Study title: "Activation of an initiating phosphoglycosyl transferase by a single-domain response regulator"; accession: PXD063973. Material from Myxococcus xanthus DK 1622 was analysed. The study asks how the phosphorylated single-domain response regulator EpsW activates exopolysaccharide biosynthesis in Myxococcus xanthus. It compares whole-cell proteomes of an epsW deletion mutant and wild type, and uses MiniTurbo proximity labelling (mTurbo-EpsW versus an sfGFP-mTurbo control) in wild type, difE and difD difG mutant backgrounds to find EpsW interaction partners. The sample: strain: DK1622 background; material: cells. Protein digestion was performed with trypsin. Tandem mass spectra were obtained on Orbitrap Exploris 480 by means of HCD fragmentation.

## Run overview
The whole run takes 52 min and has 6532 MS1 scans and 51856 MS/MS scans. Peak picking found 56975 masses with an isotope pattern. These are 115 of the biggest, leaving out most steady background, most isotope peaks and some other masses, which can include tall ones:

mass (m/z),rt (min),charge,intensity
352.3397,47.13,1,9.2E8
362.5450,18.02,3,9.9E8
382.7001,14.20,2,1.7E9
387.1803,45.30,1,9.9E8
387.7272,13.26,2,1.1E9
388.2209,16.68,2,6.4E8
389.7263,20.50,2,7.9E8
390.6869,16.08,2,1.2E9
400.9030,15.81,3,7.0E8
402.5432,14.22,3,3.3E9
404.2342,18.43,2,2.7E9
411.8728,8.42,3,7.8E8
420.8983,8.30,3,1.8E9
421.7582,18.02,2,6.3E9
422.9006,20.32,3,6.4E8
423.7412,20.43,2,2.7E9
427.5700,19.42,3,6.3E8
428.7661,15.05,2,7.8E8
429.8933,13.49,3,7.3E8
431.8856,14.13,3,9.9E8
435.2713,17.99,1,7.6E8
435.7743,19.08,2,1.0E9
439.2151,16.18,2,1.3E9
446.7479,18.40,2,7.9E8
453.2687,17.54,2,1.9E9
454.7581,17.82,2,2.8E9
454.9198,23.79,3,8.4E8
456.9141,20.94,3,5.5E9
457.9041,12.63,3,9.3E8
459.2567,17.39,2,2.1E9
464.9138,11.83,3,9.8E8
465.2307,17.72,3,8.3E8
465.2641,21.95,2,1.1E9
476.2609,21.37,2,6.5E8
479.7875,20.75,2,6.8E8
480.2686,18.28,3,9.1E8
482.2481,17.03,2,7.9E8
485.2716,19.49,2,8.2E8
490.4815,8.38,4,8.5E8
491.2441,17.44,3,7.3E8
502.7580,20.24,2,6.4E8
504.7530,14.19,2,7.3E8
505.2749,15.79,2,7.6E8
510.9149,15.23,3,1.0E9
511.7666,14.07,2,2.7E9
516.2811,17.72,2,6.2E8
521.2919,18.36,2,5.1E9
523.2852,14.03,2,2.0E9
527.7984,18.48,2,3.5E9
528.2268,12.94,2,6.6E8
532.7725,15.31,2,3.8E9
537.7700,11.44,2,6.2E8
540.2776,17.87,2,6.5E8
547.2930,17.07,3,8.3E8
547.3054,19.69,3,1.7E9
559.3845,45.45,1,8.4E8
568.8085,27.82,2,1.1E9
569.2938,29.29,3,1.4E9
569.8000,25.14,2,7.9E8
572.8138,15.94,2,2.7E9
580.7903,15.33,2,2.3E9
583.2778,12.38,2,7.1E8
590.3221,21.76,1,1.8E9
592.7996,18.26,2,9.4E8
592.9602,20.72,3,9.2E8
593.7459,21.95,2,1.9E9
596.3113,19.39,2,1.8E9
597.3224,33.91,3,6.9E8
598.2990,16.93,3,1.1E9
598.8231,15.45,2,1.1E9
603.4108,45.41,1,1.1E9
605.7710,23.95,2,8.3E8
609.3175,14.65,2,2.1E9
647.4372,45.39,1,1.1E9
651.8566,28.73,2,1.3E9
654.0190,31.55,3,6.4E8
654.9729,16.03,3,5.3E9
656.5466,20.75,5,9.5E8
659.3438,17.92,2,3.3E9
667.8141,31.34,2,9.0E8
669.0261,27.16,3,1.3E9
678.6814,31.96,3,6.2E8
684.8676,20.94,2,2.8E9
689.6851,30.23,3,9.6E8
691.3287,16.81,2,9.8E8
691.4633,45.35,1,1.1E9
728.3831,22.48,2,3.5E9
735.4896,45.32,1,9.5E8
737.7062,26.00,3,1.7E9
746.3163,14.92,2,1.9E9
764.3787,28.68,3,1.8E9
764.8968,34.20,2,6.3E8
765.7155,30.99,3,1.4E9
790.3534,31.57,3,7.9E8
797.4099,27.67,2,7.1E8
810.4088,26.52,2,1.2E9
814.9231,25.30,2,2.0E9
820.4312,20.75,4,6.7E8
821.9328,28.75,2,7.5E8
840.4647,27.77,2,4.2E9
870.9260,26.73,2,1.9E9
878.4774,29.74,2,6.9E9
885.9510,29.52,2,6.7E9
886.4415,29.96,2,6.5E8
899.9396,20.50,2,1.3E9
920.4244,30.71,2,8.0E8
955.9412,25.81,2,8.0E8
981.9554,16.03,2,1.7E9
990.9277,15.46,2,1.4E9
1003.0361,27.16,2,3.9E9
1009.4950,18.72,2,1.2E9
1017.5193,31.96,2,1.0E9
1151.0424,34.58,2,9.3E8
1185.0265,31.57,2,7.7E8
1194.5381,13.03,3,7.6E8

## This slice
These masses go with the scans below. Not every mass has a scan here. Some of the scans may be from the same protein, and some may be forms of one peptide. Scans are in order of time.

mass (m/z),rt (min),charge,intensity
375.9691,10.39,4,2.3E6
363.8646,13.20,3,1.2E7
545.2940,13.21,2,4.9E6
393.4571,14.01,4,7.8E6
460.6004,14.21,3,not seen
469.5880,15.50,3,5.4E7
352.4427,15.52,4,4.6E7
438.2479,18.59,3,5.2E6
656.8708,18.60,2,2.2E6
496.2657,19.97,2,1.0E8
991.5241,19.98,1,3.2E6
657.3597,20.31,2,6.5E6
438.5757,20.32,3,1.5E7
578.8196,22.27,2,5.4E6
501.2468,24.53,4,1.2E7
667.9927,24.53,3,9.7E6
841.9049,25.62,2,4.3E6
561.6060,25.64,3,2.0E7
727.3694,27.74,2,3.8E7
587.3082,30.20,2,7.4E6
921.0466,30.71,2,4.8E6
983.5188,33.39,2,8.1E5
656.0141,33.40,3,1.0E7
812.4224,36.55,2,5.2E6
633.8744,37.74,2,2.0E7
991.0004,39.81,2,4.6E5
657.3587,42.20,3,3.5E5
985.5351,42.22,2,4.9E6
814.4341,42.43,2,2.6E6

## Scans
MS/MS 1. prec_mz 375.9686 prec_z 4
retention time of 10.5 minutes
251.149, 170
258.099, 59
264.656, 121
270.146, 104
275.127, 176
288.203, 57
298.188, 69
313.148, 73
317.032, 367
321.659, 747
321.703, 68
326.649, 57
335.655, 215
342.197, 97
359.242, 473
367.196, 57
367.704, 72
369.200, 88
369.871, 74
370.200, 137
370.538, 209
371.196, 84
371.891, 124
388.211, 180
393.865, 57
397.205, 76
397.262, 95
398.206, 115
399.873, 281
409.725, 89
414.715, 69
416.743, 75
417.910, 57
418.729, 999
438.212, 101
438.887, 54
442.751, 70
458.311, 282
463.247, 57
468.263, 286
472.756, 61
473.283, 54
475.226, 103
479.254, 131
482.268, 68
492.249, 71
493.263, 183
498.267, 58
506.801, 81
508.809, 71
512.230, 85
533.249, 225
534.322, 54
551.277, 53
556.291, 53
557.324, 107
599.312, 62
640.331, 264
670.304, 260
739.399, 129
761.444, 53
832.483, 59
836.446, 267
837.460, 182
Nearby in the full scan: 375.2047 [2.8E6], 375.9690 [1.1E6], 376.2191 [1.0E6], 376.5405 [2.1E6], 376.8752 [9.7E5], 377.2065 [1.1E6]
Likeliest peptide: LHHPAIAQVHHLK 0.90
Source protein: Serine/threonine protein kinase (MXAN_4479, Q1D3X5)
Fragment matches: 251.15 = b2+; 370.20 = b3-H2O+; 371.89 = y10+++; 388.21 = b3+; 397.26 = y3+; 416.74 = y7++; 473.28 = y8++; 508.81 = y9++; 534.32 = y4+; 556.29 = b5+; 557.32 = y10++; 761.44 = y6+; 832.48 = y7+
Likely co-fragmented peptide: FRNDHVALR (3+, m/z 376.54): 288.20 = y2+; 359.24 = y3+; 458.31 = y4+; 533.25 = b4+; 670.30 = b5+

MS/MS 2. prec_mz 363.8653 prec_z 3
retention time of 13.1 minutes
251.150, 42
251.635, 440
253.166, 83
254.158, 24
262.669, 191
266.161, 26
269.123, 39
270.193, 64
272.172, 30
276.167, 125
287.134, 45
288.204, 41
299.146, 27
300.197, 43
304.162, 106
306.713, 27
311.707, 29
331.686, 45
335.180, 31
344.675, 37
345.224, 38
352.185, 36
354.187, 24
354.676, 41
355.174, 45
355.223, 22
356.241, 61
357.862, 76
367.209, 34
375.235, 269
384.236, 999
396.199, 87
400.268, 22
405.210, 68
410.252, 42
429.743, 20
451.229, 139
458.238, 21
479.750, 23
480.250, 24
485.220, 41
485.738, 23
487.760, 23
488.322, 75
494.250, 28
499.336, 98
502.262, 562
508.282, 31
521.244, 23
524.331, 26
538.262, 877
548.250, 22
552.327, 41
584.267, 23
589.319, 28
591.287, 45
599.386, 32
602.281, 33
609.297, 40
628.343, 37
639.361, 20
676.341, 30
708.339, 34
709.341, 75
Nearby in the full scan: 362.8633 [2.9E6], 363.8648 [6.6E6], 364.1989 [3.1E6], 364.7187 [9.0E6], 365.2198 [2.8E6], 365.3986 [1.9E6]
Likeliest peptide: LRNPASFER 0.99
Source protein: Serine/threonine protein kinase (MXAN_4479, Q1D3X5)
Fragment matches: 253.17 = b2-NH3+; 270.19 = b2+; 287.13 = y2-NH3+; 304.16 = y2+; 344.68 = y6-H2O++; 356.24 = a3+; 357.86 = p-H2O+++; 367.21 = b3-NH3+; 384.24 = b3+; 451.23 = y3+; 458.24 = b8++; 479.75 = y8-H2O++; 480.25 = y8-H2O++ isotope; 524.33 = a5+; 538.26 = y4+; 552.33 = b5+; 591.29 = y5-H2O+; 609.30 = y5+; 639.36 = b6+

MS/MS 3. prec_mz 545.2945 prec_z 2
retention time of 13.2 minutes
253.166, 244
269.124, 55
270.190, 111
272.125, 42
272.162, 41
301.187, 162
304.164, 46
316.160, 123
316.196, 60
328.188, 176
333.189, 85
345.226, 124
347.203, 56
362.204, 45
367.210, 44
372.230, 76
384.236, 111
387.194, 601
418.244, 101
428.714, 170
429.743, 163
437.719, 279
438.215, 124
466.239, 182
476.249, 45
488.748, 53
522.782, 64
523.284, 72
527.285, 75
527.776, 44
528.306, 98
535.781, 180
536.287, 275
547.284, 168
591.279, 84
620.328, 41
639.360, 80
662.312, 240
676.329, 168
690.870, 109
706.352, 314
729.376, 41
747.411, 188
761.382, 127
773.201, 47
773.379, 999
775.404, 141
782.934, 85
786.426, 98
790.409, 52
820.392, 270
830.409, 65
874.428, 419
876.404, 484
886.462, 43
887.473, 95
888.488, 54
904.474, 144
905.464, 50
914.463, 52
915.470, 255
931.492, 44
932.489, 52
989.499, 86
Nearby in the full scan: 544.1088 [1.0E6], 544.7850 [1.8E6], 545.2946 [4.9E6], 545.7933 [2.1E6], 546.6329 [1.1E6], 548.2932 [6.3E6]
The same neutral mass as scan 2, in a different charge state and at about the same time. Shared peaks include scan 2's b2+, b3+, b6+ and y2+.
Likeliest peptide: LRNPASFER 0.99
Source protein: Serine/threonine protein kinase (MXAN_4479, Q1D3X5)
Fragment matches: 253.17 = b2-NH3+; 270.19 = b2+; 304.16 = y2+; 367.21 = b3-NH3+; 384.24 = b3+; 488.75 = y8++; 536.29 = p-H2O++; 591.28 = y5-H2O+; 639.36 = b6+; 706.35 = y6+; 786.43 = b7+; 820.39 = y7+; 887.47 = a8+; 915.47 = b8+
Likely co-fragmented peptide: TLTPEEAATR (2+, m/z 544.78): 347.20 = y3+; 418.24 = y4+; 547.28 = y5+; 676.33 = y6+; 773.38 = y7+; 874.43 = y8+

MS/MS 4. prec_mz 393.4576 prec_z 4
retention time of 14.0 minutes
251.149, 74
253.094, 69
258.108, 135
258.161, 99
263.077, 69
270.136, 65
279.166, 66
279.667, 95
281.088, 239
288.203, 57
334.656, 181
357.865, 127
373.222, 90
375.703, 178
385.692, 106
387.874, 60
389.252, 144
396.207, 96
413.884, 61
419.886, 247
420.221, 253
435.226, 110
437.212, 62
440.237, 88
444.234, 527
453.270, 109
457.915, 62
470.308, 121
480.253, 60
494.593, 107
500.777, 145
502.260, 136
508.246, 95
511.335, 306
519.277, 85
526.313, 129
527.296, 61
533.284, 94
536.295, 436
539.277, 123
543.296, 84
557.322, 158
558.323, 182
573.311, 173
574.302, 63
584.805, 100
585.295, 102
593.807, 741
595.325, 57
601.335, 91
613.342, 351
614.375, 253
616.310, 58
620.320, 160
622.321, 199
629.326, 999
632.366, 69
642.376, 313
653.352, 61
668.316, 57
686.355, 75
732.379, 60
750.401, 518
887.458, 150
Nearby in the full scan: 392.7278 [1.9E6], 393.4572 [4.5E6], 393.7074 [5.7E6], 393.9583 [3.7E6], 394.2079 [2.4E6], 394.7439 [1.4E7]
Likeliest peptide: AEIADALHHSHTLR 0.99
Source protein: Serine/threonine protein kinase (MXAN_4479, Q1D3X5)
Fragment matches: 251.15 = internal LH; 258.11 = internal ADA; 288.20 = y2+; 357.87 = y9+++; 375.70 = y6++; 389.25 = y3+; 396.21 = y10+++; 419.89 = y11+++; 420.22 = y11+++ isotope; 435.23 = y7-H2O++; 437.21 = internal DALH; 444.23 = y7++; 500.78 = y8++; 526.31 = y4+; 536.30 = y9++; 584.81 = y10-H2O++; 585.30 = y10-NH3++; 593.81 = y10++; 613.34 = y5+; 620.32 = y11-H2O++; 629.33 = y11++; 750.40 = y6+; 887.46 = y7+

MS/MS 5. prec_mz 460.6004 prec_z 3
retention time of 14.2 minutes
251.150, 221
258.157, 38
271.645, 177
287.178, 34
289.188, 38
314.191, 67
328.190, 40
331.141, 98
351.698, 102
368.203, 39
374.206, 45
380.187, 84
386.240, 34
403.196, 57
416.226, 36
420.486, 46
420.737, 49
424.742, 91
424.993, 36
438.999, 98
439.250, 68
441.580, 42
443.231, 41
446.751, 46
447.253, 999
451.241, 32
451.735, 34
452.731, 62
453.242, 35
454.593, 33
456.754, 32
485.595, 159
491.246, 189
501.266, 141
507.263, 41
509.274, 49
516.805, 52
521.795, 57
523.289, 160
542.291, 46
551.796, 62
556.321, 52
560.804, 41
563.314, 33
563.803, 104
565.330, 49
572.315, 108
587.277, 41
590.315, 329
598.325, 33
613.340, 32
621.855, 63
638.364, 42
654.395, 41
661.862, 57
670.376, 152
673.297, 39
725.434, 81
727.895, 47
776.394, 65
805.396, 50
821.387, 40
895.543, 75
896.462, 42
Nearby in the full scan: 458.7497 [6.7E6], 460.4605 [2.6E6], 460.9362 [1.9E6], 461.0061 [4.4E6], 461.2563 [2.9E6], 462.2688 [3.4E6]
Likeliest peptide: HLPHGLAGHVTIK 0.99
Source protein: Serine/threonine protein kinase (MXAN_4479, Q1D3X5)
Fragment matches: 251.15 = b2+; 271.65 = b5++; 328.19 = b6++; 451.74 = b9-H2O++; 454.59 = p-H2O+++; 501.27 = b10-H2O++; 516.81 = y10++; 542.29 = b5+; 551.80 = b11-H2O++; 556.32 = y11-H2O++; 560.80 = b11++; 565.33 = y11++; 654.40 = y6+; 725.43 = y7+; 895.54 = y9+

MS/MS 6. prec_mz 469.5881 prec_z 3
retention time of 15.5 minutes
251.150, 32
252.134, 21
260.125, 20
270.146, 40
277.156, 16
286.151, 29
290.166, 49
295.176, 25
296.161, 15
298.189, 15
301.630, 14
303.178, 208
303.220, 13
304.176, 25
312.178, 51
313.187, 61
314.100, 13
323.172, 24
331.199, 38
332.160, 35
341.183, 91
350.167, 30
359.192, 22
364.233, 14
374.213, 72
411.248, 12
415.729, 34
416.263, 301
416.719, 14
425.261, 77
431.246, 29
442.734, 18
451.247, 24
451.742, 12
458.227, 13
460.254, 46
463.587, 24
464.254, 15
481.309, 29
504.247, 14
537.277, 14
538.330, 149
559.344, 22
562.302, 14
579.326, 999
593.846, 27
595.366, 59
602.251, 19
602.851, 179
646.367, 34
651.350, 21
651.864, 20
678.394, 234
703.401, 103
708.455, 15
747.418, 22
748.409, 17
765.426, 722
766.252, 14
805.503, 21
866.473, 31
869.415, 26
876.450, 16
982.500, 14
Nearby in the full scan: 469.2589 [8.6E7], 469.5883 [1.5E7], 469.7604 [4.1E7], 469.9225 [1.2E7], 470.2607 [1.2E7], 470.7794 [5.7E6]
Likeliest peptide: DSENRPLGIIHR 0.99
Source protein: Serine/threonine protein kinase (MXAN_4479, Q1D3X5)
Fragment matches: 298.19 = y5++; 301.63 = b5++; 312.18 = y2+; 314.10 = b3-H2O+; 425.26 = y3+; 431.25 = y11+++; 463.59 = p-H2O+++; 481.31 = y8++; 538.33 = y9++; 593.85 = y10-H2O++; 595.37 = y5+; 602.25 = b5+; 602.85 = y10++; 646.37 = y11++; 708.46 = y6+; 805.50 = y7+; 869.42 = b8+; 982.50 = b9+
Likely co-fragmented peptide: ATSVYLAGR (2+, m/z 469.26): 260.13 = b3+; 303.18 = y3+; 359.19 = b4+; 416.26 = y4+; 579.33 = y5+; 678.39 = y6+; 765.43 = y7+; 866.47 = y8+

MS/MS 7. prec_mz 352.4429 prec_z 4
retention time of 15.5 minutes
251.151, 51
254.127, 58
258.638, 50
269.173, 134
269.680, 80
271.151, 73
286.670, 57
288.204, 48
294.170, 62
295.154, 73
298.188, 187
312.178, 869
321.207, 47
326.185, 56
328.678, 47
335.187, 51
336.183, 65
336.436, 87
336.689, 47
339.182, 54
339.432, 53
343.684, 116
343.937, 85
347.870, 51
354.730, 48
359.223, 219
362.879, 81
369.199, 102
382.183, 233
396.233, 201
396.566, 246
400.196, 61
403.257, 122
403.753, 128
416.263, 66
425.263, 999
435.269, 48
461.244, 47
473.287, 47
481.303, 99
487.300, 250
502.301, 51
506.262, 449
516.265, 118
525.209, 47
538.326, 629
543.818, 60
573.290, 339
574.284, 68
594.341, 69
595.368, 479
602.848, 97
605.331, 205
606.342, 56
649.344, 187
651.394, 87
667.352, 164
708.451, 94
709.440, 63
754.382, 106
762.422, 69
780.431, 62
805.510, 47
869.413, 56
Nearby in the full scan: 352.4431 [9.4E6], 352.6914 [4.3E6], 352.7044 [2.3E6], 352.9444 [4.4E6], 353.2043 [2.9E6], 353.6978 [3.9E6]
The same neutral mass as scan 6, in a different charge state and at about the same time. The peaks in common include that scan's y3+, y5+, y5++, y6+, y7+, y8++, y9++ and y10++.
Likeliest peptide: DSENRPLGIIHR 0.99
Source protein: Serine/threonine protein kinase (MXAN_4479, Q1D3X5)
Fragment matches: 251.15 = internal IH; 269.17 = y7+++; 269.68 = y4++; 271.15 = internal NR; 294.17 = y2-H2O+; 295.15 = y2-NH3+; 298.19 = y5++; 312.18 = y2+; 321.21 = y8+++; 354.73 = y6++; 359.22 = y9+++; 382.18 = internal ENR-H2O; 400.20 = internal ENR; 403.26 = y7++; 425.26 = y3+; 481.30 = y8++; 538.33 = y9++; 594.34 = y10-NH3++; 595.37 = y5+; 602.85 = y10++; 708.45 = y6+; 805.51 = y7+; 869.41 = b8+

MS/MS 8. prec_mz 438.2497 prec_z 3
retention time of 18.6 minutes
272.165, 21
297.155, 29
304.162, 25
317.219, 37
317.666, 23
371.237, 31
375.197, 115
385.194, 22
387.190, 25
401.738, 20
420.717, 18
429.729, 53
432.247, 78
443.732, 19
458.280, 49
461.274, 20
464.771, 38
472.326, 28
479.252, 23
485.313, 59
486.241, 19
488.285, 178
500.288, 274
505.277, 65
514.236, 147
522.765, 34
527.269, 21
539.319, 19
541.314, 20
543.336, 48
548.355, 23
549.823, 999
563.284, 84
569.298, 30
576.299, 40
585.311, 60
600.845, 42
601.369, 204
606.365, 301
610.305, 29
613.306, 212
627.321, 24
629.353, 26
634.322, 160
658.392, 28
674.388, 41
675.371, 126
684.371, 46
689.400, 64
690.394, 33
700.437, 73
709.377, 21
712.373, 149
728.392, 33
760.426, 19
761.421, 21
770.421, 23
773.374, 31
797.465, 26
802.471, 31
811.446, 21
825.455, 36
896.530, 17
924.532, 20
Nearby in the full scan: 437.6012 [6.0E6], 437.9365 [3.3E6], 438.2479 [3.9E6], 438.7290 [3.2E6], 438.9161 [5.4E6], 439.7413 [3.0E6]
Likeliest peptide: RGNGEVVLLAER 0.99
Source protein: Serine/threonine protein kinase (MXAN_4479, Q1D3X5)
Fragment matches: 304.16 = y2+; 375.20 = y3+; 385.19 = b4+; 432.25 = p-H2O+++; 464.77 = y8++; 486.24 = a5+; 488.29 = y4+; 514.24 = b5+; 541.31 = y10-H2O++; 585.31 = a6+; 601.37 = y5+; 613.31 = b6+; 700.44 = y6+; 712.37 = b7+; 797.47 = a8+; 825.46 = b8+

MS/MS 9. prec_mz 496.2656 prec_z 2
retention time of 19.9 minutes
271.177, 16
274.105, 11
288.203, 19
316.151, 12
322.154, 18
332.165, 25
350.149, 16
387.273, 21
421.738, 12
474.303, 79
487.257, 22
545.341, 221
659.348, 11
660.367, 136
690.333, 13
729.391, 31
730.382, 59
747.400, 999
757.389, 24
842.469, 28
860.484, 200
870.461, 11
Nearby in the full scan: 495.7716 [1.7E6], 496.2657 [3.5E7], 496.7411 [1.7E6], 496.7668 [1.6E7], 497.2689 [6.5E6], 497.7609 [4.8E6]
Likeliest peptide: MLSDASVLR 0.99
Source protein: Serine/threonine protein kinase (MXAN_4479, Q1D3X5)
Fragment matches: 271.18 = y2-NH3+; 274.11 = internal SDA; 288.20 = y2+; 316.15 = internal LSD; 332.17 = b3+; 387.27 = y3+; 421.74 = y8-H2O++; 474.30 = y4+; 487.26 = p-H2O++; 545.34 = y5+; 660.37 = y6+; 729.39 = y7-H2O+; 747.40 = y7+; 842.47 = y8-H2O+; 860.48 = y8+

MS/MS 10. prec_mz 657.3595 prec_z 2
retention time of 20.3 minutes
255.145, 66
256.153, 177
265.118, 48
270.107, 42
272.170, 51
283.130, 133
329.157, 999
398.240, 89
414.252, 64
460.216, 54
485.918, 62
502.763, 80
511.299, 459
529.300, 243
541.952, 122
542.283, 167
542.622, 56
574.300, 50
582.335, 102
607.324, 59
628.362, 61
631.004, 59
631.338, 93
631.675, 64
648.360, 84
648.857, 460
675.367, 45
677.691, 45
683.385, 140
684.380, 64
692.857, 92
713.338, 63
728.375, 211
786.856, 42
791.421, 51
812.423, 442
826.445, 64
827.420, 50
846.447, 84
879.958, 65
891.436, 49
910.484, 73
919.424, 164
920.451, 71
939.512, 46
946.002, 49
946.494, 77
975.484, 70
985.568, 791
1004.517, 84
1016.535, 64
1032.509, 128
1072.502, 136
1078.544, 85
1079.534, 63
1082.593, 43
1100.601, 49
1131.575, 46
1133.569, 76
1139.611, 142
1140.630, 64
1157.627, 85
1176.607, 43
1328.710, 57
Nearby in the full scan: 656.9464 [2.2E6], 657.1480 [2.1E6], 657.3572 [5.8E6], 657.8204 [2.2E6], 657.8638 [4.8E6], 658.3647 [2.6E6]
Likeliest peptide: RGN[+0.9840]GEVVLLAER 0.95
Source protein: Serine/threonine protein kinase (MXAN_4479, Q1D3X5)
Fragment matches: 329.16 = b3+; 542.28 = y10-NH3++; 648.36 = p-H2O++; 648.86 = p-NH3++; 826.45 = b8+; 939.51 = b9+; 985.57 = y9+; 1082.59 = y10-H2O+; 1100.60 = y10+; 1139.61 = b11+; 1157.63 = y11+

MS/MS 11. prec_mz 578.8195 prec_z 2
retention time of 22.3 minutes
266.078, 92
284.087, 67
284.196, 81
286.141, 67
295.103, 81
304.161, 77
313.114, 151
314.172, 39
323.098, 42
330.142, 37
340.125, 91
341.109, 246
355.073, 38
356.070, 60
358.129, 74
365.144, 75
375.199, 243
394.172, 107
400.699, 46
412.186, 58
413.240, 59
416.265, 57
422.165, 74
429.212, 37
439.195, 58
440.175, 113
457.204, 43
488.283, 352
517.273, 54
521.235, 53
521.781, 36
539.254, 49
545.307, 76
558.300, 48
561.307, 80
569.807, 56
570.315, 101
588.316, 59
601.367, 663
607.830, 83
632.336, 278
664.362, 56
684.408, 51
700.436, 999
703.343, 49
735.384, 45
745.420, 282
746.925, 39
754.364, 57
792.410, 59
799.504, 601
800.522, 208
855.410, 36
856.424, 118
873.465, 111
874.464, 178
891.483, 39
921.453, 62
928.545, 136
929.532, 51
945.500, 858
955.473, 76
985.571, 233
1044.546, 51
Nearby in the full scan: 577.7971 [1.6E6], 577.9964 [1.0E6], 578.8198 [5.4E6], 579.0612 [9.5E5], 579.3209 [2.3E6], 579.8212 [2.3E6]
Relative to scan 8, this peptide measures about 156.10 Da lighter. The peaks in common include scan 8's y2+, y3+, y4+, y5+ and y6+. Moved by the same mass: that scan's b6+ to 457.20 (b5+ here).
Likeliest peptide: GNGEVVLLAER 0.99
Source protein: Serine/threonine protein kinase (MXAN_4479, Q1D3X5)
Fragment matches: 286.14 = internal GEV; 304.16 = y2+; 314.17 = internal LAE; 340.13 = b4-H2O+; 341.11 = b4-NH3+; 375.20 = y3+; 429.21 = a5+; 439.20 = b5-H2O+; 440.18 = b5-NH3+; 457.20 = b5+; 488.28 = y4+; 601.37 = y5+; 700.44 = y6+; 799.50 = y7+; 928.55 = y8+; 985.57 = y9+
Likely co-fragmented peptide: LVAELSEAVAR (2+, m/z 579.33): 284.20 = b3+; 413.24 = b4+; 416.27 = y4+; 545.31 = y5+; 632.34 = y6+; 745.42 = y7+; 874.46 = y8+; 945.50 = y9+

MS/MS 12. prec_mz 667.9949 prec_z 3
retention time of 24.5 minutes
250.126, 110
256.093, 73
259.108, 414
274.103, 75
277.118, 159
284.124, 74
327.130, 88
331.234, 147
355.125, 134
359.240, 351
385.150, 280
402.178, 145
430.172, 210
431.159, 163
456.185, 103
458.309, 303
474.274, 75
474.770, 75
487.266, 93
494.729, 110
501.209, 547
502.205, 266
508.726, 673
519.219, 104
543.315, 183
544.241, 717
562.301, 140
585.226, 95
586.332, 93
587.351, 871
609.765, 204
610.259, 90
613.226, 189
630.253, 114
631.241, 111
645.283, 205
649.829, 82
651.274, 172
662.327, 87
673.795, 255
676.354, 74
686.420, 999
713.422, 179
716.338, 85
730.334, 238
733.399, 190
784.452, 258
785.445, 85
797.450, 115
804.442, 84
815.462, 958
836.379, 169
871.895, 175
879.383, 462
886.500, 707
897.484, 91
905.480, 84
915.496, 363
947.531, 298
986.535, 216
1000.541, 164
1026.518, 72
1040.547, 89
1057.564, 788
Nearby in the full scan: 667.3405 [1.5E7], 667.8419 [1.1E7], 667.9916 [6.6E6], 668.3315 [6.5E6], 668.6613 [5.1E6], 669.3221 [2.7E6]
Likeliest peptide: YRSEDVEHAMAGLPDALK 0.99
Source protein: Serine/threonine protein kinase (MXAN_4479, Q1D3X5)
Fragment matches: 284.12 = internal PDA; 331.23 = y3+; 508.73 = b8++; 519.22 = b4-NH3+; 543.32 = y5+; 544.24 = b9++; 562.30 = y11++; 609.77 = b10++; 645.28 = b11++; 651.27 = b5+; 662.33 = p-NH3+++; 673.80 = b12++; 676.35 = y13++; 713.42 = y7+; 730.33 = b13++; 784.45 = y8+; 836.38 = b15++; 871.90 = b16++; 879.38 = b7+; 897.48 = y9-H2O+; 915.50 = y9+; 986.54 = y10+

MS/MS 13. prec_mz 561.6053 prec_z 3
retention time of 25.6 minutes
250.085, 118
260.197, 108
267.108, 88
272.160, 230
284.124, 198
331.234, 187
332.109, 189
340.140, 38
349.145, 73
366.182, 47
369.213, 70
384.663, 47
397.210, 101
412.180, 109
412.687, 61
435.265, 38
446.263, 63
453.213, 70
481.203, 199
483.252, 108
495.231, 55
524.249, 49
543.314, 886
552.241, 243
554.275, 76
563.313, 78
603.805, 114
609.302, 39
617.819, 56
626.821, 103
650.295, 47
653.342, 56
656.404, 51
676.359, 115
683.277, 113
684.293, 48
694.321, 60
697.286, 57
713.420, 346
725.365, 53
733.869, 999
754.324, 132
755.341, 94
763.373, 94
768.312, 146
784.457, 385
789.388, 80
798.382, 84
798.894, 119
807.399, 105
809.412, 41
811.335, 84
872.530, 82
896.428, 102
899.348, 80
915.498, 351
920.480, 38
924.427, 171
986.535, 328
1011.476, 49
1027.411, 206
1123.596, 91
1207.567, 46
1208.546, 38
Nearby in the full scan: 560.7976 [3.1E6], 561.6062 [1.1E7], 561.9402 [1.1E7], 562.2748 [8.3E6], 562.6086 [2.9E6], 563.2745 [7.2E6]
Relative to scan 12, this peptide measures about 319.17 Da lighter. The peaks in common include that scan's y3+, y5+, y7+, y8+, y9+, y10+ and y13++. Shifted by that mass, divided by the ion's charge: scan 12's b5+ to 332.11 (b3+ here), b8++ to 349.15 (b6++ here), b9++ to 384.66 (b7++ here).
Likeliest peptide: SEDVEHAMAGLPDALK 0.99
Source protein: Serine/threonine protein kinase (MXAN_4479, Q1D3X5)
Fragment matches: 260.20 = y2+; 267.11 = internal EH; 272.16 = y5++; 284.12 = internal PDA; 331.23 = y3+; 332.11 = b3+; 340.14 = b6-H2O++; 349.15 = b6++; 384.66 = b7++; 397.21 = internal LPDA; 446.26 = y4+; 481.20 = internal DVEH; 543.31 = y5+; 617.82 = y12-H2O++; 626.82 = y12++; 656.40 = y6+; 676.36 = y13++; 697.29 = b6+; 713.42 = y7+; 725.37 = y14-NH3++; 733.87 = y14++; 768.31 = b7+; 784.46 = y8+; 789.39 = y15-H2O++; 798.38 = y15++; 899.35 = b8+; 915.50 = y9+; 986.54 = y10+; 1027.41 = b10+; 1123.60 = y11+

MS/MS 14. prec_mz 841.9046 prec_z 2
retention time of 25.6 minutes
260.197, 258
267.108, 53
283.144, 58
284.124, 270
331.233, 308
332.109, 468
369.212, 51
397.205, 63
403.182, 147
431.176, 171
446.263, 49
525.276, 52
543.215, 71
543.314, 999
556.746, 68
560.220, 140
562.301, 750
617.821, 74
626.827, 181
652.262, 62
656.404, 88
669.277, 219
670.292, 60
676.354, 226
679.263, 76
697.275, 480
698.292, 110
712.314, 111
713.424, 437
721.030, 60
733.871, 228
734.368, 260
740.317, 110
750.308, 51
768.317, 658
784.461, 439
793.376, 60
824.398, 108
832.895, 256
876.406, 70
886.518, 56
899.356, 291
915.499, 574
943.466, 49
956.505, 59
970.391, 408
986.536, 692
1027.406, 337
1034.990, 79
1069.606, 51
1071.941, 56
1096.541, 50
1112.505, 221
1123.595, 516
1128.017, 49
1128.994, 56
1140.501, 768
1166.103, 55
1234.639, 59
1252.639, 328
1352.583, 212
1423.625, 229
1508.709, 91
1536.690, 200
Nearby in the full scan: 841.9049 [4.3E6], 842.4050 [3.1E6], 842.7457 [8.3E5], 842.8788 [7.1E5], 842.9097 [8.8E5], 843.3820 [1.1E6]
Same neutral mass as scan 13, at another charge and at about the same time. Recurring here: that scan's y7+, y8+, y9+, y10+, y11+, y12++, y13++ and y14++.
Likeliest peptide: SEDVEHAMAGLPDALK 0.99
Source protein: Serine/threonine protein kinase (MXAN_4479, Q1D3X5)
Fragment matches: 260.20 = y2+; 267.11 = internal EH; 284.12 = internal PDA; 331.23 = y3+; 332.11 = b3+; 403.18 = a4+; 431.18 = b4+; 446.26 = y4+; 543.31 = y5+; 560.22 = b5+; 562.30 = y11++; 617.82 = y12-H2O++; 626.83 = y12++; 656.40 = y6+; 676.35 = y13++; 679.26 = b6-H2O+; 697.28 = b6+; 712.31 = b14++; 713.42 = y7+; 733.87 = y14++; 734.37 = y14++ isotope; 740.32 = a7+; 750.31 = b7-H2O+; 768.32 = b7+; 784.46 = y8+; 832.90 = p-H2O++; 899.36 = b8+; 915.50 = y9+; 970.39 = b9+; 986.54 = y10+; 1027.41 = b10+; 1112.51 = a11+; 1123.60 = y11+; 1140.50 = b11+; 1234.64 = y12-H2O+; 1252.64 = y12+; 1352.58 = b13+; 1423.63 = b14+; 1508.71 = a15+; 1536.69 = b15+

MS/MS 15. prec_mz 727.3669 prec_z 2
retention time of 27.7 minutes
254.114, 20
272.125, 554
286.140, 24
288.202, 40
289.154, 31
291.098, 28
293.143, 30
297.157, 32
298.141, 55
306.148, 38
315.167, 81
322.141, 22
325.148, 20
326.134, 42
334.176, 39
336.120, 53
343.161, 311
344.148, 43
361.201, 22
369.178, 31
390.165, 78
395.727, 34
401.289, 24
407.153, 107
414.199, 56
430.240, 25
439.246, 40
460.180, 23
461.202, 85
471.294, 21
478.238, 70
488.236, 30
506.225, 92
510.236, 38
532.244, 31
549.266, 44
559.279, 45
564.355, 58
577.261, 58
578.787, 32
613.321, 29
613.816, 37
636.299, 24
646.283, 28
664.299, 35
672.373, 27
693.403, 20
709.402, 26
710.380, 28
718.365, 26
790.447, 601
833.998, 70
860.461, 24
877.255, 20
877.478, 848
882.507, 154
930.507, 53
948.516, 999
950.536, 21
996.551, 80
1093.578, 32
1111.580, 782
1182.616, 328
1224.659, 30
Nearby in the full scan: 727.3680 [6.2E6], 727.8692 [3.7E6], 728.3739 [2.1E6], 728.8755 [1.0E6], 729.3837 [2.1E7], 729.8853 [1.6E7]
Likeliest peptide: GDVAYASPEYLLR 0.99
Source protein: Serine/threonine protein kinase (MXAN_4479, Q1D3X5)
Fragment matches: 254.11 = b3-H2O+; 272.13 = b3+; 286.14 = internal DVA; 288.20 = y2+; 315.17 = a4+; 322.14 = internal YAS; 325.15 = b4-H2O+; 334.18 = internal VAY; 343.16 = b4+; 390.17 = internal PEY; 395.73 = y6++; 401.29 = y3+; 430.24 = y7-H2O++; 439.25 = y7++; 506.23 = b5+; 549.27 = a6+; 564.36 = y4+; 577.26 = b6+; 636.30 = a7+; 646.28 = b7-H2O+; 664.30 = b7+; 718.37 = p-H2O++; 790.45 = y6+; 877.48 = y7+; 930.51 = y8-H2O+; 948.52 = y8+; 1093.58 = y9-H2O+; 1111.58 = y9+; 1182.62 = y10+

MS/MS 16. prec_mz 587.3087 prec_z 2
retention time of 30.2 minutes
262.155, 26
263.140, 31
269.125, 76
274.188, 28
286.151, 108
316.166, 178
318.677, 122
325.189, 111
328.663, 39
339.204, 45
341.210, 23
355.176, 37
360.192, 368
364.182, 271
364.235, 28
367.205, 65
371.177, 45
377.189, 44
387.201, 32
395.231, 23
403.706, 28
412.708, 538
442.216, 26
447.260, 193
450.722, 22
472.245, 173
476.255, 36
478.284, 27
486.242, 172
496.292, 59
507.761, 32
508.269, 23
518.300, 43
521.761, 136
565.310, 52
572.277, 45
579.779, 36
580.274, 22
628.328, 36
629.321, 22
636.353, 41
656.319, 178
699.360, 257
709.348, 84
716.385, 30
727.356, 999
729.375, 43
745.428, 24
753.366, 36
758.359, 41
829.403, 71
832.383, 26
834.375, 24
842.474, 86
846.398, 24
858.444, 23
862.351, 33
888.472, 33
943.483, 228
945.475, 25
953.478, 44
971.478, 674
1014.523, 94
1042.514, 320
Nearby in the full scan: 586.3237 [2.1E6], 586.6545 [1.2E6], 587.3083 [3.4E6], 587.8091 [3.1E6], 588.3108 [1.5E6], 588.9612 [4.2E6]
Likeliest peptide: ERPLC[+57.0215]APFAL 0.99
Source protein: Serine/threonine protein kinase (MXAN_4479, Q1D3X5)
Fragment matches: 269.13 = b2-NH3+; 286.15 = b2+; 316.17 = internal APF; 328.66 = b5++; 355.18 = b6-H2O++; 364.18 = b6++; 371.18 = internal PLC[+57.0215]; 387.20 = internal APFA; 403.71 = b7-H2O++; 412.71 = b7++; 447.26 = y4+; 486.24 = b8++; 496.29 = b4+; 518.30 = y5+; 521.76 = b9++; 628.33 = a5+; 656.32 = b5+; 699.36 = a6+; 709.35 = b6-H2O+; 727.36 = b6+; 888.47 = y8+; 943.48 = a8+; 971.48 = b8+; 1014.52 = a9+; 1042.51 = b9+

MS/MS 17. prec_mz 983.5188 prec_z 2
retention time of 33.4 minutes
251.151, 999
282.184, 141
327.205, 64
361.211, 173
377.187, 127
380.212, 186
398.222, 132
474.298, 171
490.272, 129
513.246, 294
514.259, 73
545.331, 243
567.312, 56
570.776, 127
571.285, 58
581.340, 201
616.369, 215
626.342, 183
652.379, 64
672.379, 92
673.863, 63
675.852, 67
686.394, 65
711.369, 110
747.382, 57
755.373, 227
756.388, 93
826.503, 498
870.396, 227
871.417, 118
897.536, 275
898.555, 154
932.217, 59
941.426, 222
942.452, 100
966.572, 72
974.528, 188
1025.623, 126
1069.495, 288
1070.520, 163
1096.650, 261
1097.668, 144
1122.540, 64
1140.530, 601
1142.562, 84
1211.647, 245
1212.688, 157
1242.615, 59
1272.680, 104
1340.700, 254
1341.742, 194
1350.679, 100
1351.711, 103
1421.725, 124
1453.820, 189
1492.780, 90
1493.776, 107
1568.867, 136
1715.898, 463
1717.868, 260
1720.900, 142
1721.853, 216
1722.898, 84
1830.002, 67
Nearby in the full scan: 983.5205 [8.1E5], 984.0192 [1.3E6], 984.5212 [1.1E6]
Likeliest peptide: HLFDLEDAQAPIAALDVK 0.99
Source protein: Serine/threonine protein kinase (MXAN_4479, Q1D3X5)
Fragment matches: 251.15 = b2+; 282.18 = internal API; 361.21 = y3+; 380.21 = b3-H2O+; 398.22 = b3+; 474.30 = y4+; 513.25 = b4+; 545.33 = y5+; 570.78 = b10++; 616.37 = y6+; 711.37 = b13++; 755.37 = b6+; 826.50 = y8+; 870.40 = b7+; 897.54 = y9+; 941.43 = b8+; 974.53 = p-H2O++; 1069.50 = b9+; 1096.65 = y11+; 1122.54 = b10-H2O+; 1140.53 = b10+; 1211.65 = y12+; 1340.70 = y13+; 1350.68 = b12+; 1421.73 = b13+; 1715.90 = y16+

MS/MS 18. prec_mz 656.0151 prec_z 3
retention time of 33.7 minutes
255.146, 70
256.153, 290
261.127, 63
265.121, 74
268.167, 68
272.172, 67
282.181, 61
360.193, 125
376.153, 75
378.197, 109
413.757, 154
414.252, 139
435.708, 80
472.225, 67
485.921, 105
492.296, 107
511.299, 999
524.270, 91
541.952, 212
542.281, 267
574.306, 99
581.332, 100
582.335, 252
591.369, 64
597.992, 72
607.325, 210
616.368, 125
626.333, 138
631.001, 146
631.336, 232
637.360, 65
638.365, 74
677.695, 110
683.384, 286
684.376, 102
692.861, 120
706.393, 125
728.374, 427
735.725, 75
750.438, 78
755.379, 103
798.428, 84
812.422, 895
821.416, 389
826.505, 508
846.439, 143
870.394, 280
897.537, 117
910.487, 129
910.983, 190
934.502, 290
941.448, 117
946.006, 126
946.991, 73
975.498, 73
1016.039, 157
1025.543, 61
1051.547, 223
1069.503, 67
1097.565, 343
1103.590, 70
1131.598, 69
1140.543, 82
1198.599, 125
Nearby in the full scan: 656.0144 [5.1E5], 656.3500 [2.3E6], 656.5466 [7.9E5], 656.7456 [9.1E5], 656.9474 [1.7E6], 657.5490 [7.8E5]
Same neutral mass as scan 17, in a different charge state and at about the same time. The peaks in common include scan 17's b6+, b7+, b9+, b10+, y6+, y8+ and y9+.
Likeliest peptide: HLFDLEDAQAPIAALDVK 0.90
Source protein: Serine/threonine protein kinase (MXAN_4479, Q1D3X5)
Fragment matches: 378.20 = b6++; 413.76 = y8++; 435.71 = b7++; 616.37 = y6+; 626.33 = b5+; 755.38 = b6+; 826.51 = y8+; 870.39 = b7+; 897.54 = y9+; 910.49 = b17++; 910.98 = b17++ isotope; 941.45 = b8+; 1069.50 = b9+; 1140.54 = b10+
Likely co-fragmented peptide: RGQGPETTIVHHAAPAPVAASVGVEYTAPAAPR (5+, m/z 656.55): 272.17 = y2+; 511.30 = y5+; 582.34 = y6+; 683.38 = y7+; 975.50 = y9+

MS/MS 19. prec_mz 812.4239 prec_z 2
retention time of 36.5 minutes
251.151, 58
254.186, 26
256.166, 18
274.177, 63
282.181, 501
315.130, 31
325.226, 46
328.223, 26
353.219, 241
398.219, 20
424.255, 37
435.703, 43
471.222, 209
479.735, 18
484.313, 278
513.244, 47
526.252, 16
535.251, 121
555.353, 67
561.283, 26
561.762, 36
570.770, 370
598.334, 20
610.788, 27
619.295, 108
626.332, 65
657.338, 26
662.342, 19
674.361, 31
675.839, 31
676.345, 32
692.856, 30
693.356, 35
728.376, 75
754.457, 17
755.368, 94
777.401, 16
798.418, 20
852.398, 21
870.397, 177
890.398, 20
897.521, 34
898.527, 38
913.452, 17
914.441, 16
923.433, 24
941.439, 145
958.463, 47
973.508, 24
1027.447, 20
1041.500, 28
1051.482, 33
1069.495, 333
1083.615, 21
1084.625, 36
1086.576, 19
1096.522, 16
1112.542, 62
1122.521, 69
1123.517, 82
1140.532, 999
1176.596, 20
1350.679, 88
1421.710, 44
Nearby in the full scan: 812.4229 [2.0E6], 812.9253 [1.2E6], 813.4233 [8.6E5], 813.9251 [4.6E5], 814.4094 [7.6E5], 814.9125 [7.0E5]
Relative to scan 17, this peptide measures about 342.19 Da lighter. Shared peaks include that scan's b6+, b7+, b8+, b9+, b10+, b10++, b12+ and b13+. Shifted by that mass: scan 17's y6+ to 274.18 (y3+ here), y8+ to 484.31 (y5+ here), y9+ to 555.35 (y6+ here).
Likeliest peptide: HLFDLEDAQAPIAAL 0.99
Source protein: Serine/threonine protein kinase (MXAN_4479, Q1D3X5)
Fragment matches: 251.15 = b2+; 256.17 = y3-H2O+; 274.18 = y3+; 282.18 = internal API; 315.13 = internal DAQ; 353.22 = internal APIA; 398.22 = b3+; 435.70 = b7++; 471.22 = b8++; 484.31 = y5+; 513.24 = b4+; 526.25 = b9-H2O++; 535.25 = b9++; 555.35 = y6+; 561.76 = b10-H2O++; 570.77 = b10++; 598.33 = a5+; 610.79 = b11-NH3++; 619.30 = b11++; 626.33 = b5+; 675.84 = b12++; 676.35 = b12++ isotope; 755.37 = b6+; 870.40 = b7+; 923.43 = b8-H2O+; 941.44 = b8+; 1041.50 = a9+; 1051.48 = b9-H2O+; 1069.50 = b9+; 1112.54 = a10+; 1122.52 = b10-H2O+; 1123.52 = b10-NH3+; 1140.53 = b10+; 1350.68 = b12+; 1421.71 = b13+

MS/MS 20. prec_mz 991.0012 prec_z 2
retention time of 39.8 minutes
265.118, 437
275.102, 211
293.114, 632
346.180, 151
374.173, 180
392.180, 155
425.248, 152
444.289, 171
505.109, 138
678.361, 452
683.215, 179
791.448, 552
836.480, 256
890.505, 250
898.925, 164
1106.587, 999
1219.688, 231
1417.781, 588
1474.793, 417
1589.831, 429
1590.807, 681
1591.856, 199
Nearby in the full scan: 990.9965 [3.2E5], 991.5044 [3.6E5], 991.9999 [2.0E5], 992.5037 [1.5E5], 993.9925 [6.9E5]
Likeliest peptide: EYVDGPTLDTVISLATMR 0.99
Source protein: Serine/threonine protein kinase (MXAN_4479, Q1D3X5)
Fragment matches: 265.12 = a2+; 275.10 = b2-H2O+; 293.11 = b2+; 374.17 = b3-H2O+; 392.18 = b3+; 678.36 = y6+; 791.45 = y7+; 890.51 = y8+; 1106.59 = y10+; 1219.69 = y11+; 1417.78 = y13+; 1474.79 = y14+; 1589.83 = y15+

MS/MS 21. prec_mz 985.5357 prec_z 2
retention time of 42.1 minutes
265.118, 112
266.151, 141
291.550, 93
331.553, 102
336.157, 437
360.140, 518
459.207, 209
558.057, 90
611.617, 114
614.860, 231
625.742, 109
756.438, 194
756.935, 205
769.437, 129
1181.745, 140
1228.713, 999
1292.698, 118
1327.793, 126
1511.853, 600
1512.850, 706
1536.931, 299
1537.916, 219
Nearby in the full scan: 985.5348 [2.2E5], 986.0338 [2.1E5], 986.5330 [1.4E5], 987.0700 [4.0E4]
Likeliest peptide: TEEVPSVPLTQMIALVSR 0.60
Source protein: Serine/threonine protein kinase (MXAN_4479, Q1D3X5), if the peptide is right
Fragment matches: 360.14 = b3+; 459.21 = b4+; 614.86 = y11++; 756.44 = y14++; 756.94 = y14++ isotope; 1228.71 = y11+; 1327.79 = y12+; 1511.85 = y14+; 1512.85 = y14+ isotope

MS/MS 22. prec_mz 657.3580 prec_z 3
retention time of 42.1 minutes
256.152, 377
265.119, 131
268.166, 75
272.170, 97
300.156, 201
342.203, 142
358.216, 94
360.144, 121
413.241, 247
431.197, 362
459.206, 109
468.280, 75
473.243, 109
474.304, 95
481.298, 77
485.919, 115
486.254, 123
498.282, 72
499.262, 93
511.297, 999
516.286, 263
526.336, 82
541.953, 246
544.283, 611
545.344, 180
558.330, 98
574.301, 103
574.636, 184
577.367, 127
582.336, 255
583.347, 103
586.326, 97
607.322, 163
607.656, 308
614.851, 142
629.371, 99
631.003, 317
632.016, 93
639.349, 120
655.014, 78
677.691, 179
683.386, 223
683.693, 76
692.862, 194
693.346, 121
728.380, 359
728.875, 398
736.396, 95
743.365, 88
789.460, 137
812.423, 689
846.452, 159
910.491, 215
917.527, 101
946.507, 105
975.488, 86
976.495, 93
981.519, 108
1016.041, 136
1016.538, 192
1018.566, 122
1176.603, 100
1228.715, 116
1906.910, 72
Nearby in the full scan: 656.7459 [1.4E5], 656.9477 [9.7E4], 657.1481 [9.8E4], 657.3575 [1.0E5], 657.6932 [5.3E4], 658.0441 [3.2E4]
Likeliest peptide: TEEVPSVPLTQMIALVSR 0.90
Source protein: Serine/threonine protein kinase (MXAN_4479, Q1D3X5)
Fragment matches: 360.14 = b3+; 459.21 = b4+; 474.30 = y4+; 545.34 = y5+; 614.85 = y11++; 789.46 = y7+; 917.53 = y8+; 1018.57 = y9+; 1228.72 = y11+

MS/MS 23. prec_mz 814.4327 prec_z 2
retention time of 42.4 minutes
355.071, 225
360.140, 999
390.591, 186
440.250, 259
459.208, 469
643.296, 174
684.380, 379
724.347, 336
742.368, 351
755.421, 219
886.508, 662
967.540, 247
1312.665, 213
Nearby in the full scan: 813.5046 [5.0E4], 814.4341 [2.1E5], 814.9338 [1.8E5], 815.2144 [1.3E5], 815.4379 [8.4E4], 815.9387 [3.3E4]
Relative to scan 22, the neutral mass is about 342.20 Da lighter. Shared peaks include that scan's b3+ and b4+. Shifted by that mass: that scan's y11+ to 886.51 (y8+ here).
Likeliest peptide: TEEVPSVPLTQMIAL 0.90
Source protein: Serine/threonine protein kinase (MXAN_4479, Q1D3X5)
Fragment matches: 360.14 = b3+; 440.25 = internal PLTQ; 459.21 = b4+; 643.30 = b6+; 684.38 = internal PLTQMI; 724.35 = b7-H2O+; 742.37 = b7+; 886.51 = y8+; 1312.67 = b12+

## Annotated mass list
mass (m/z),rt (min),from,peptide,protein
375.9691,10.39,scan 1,LHHPAIAQVHHLK,Serine/threonine protein kinase (Q1D3X5)
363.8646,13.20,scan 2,LRNPASFER,Serine/threonine protein kinase (Q1D3X5)
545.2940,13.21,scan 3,LRNPASFER,Serine/threonine protein kinase (Q1D3X5)
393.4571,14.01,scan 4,AEIADALHHSHTLR,Serine/threonine protein kinase (Q1D3X5)
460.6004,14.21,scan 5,HLPHGLAGHVTIK,Serine/threonine protein kinase (Q1D3X5)
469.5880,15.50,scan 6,DSENRPLGIIHR,Serine/threonine protein kinase (Q1D3X5)
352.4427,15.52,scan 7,DSENRPLGIIHR,Serine/threonine protein kinase (Q1D3X5)
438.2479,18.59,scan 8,RGNGEVVLLAER,Serine/threonine protein kinase (Q1D3X5)
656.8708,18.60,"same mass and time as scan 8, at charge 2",RGNGEVVLLAER,Serine/threonine protein kinase (Q1D3X5)
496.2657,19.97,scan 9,MLSDASVLR,Serine/threonine protein kinase (Q1D3X5)
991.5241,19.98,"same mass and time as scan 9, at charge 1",MLSDASVLR,Serine/threonine protein kinase (Q1D3X5)
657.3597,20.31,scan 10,RGN[+0.9840]GEVVLLAER,Serine/threonine protein kinase (Q1D3X5)
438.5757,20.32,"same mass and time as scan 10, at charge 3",RGN[+0.9840]GEVVLLAER,Serine/threonine protein kinase (Q1D3X5)
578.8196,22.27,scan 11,GNGEVVLLAER,Serine/threonine protein kinase (Q1D3X5)
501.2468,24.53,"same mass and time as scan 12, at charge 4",YRSEDVEHAMAGLPDALK,Serine/threonine protein kinase (Q1D3X5)
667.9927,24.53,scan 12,YRSEDVEHAMAGLPDALK,Serine/threonine protein kinase (Q1D3X5)
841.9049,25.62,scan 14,SEDVEHAMAGLPDALK,Serine/threonine protein kinase (Q1D3X5)
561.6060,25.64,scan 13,SEDVEHAMAGLPDALK,Serine/threonine protein kinase (Q1D3X5)
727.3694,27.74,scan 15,GDVAYASPEYLLR,Serine/threonine protein kinase (Q1D3X5)
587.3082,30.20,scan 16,ERPLC[+57.0215]APFAL,Serine/threonine protein kinase (Q1D3X5)
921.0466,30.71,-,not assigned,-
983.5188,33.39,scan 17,HLFDLEDAQAPIAALDVK,Serine/threonine protein kinase (Q1D3X5)
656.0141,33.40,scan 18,HLFDLEDAQAPIAALDVK,Serine/threonine protein kinase (Q1D3X5)
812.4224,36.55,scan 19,HLFDLEDAQAPIAAL,Serine/threonine protein kinase (Q1D3X5)
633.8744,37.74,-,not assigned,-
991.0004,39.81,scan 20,EYVDGPTLDTVISLATMR,Serine/threonine protein kinase (Q1D3X5)
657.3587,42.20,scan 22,TEEVPSVPLTQMIALVSR,Serine/threonine protein kinase (Q1D3X5)
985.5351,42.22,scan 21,TEEVPSVPLTQMIALVSR (uncertain),"Serine/threonine protein kinase (Q1D3X5), if the peptide is right"
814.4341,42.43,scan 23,TEEVPSVPLTQMIAL,Serine/threonine protein kinase (Q1D3X5)

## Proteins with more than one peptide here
- Scans 1, 2, 3, 4, 5, 6, 7, 8, 9, 10, 11, 12, 13, 14, 15, 16, 17, 18, 19, 20, 22 and 23: 17 peptides of Serine/threonine protein kinase (MXAN_4479, Q1D3X5). These scans cover residues 49-73, 75-83, 97-109, 120-147, 151-176, 216-228, 252-305 and 353-361 of its 388 residues. Scan 21 may belong here too.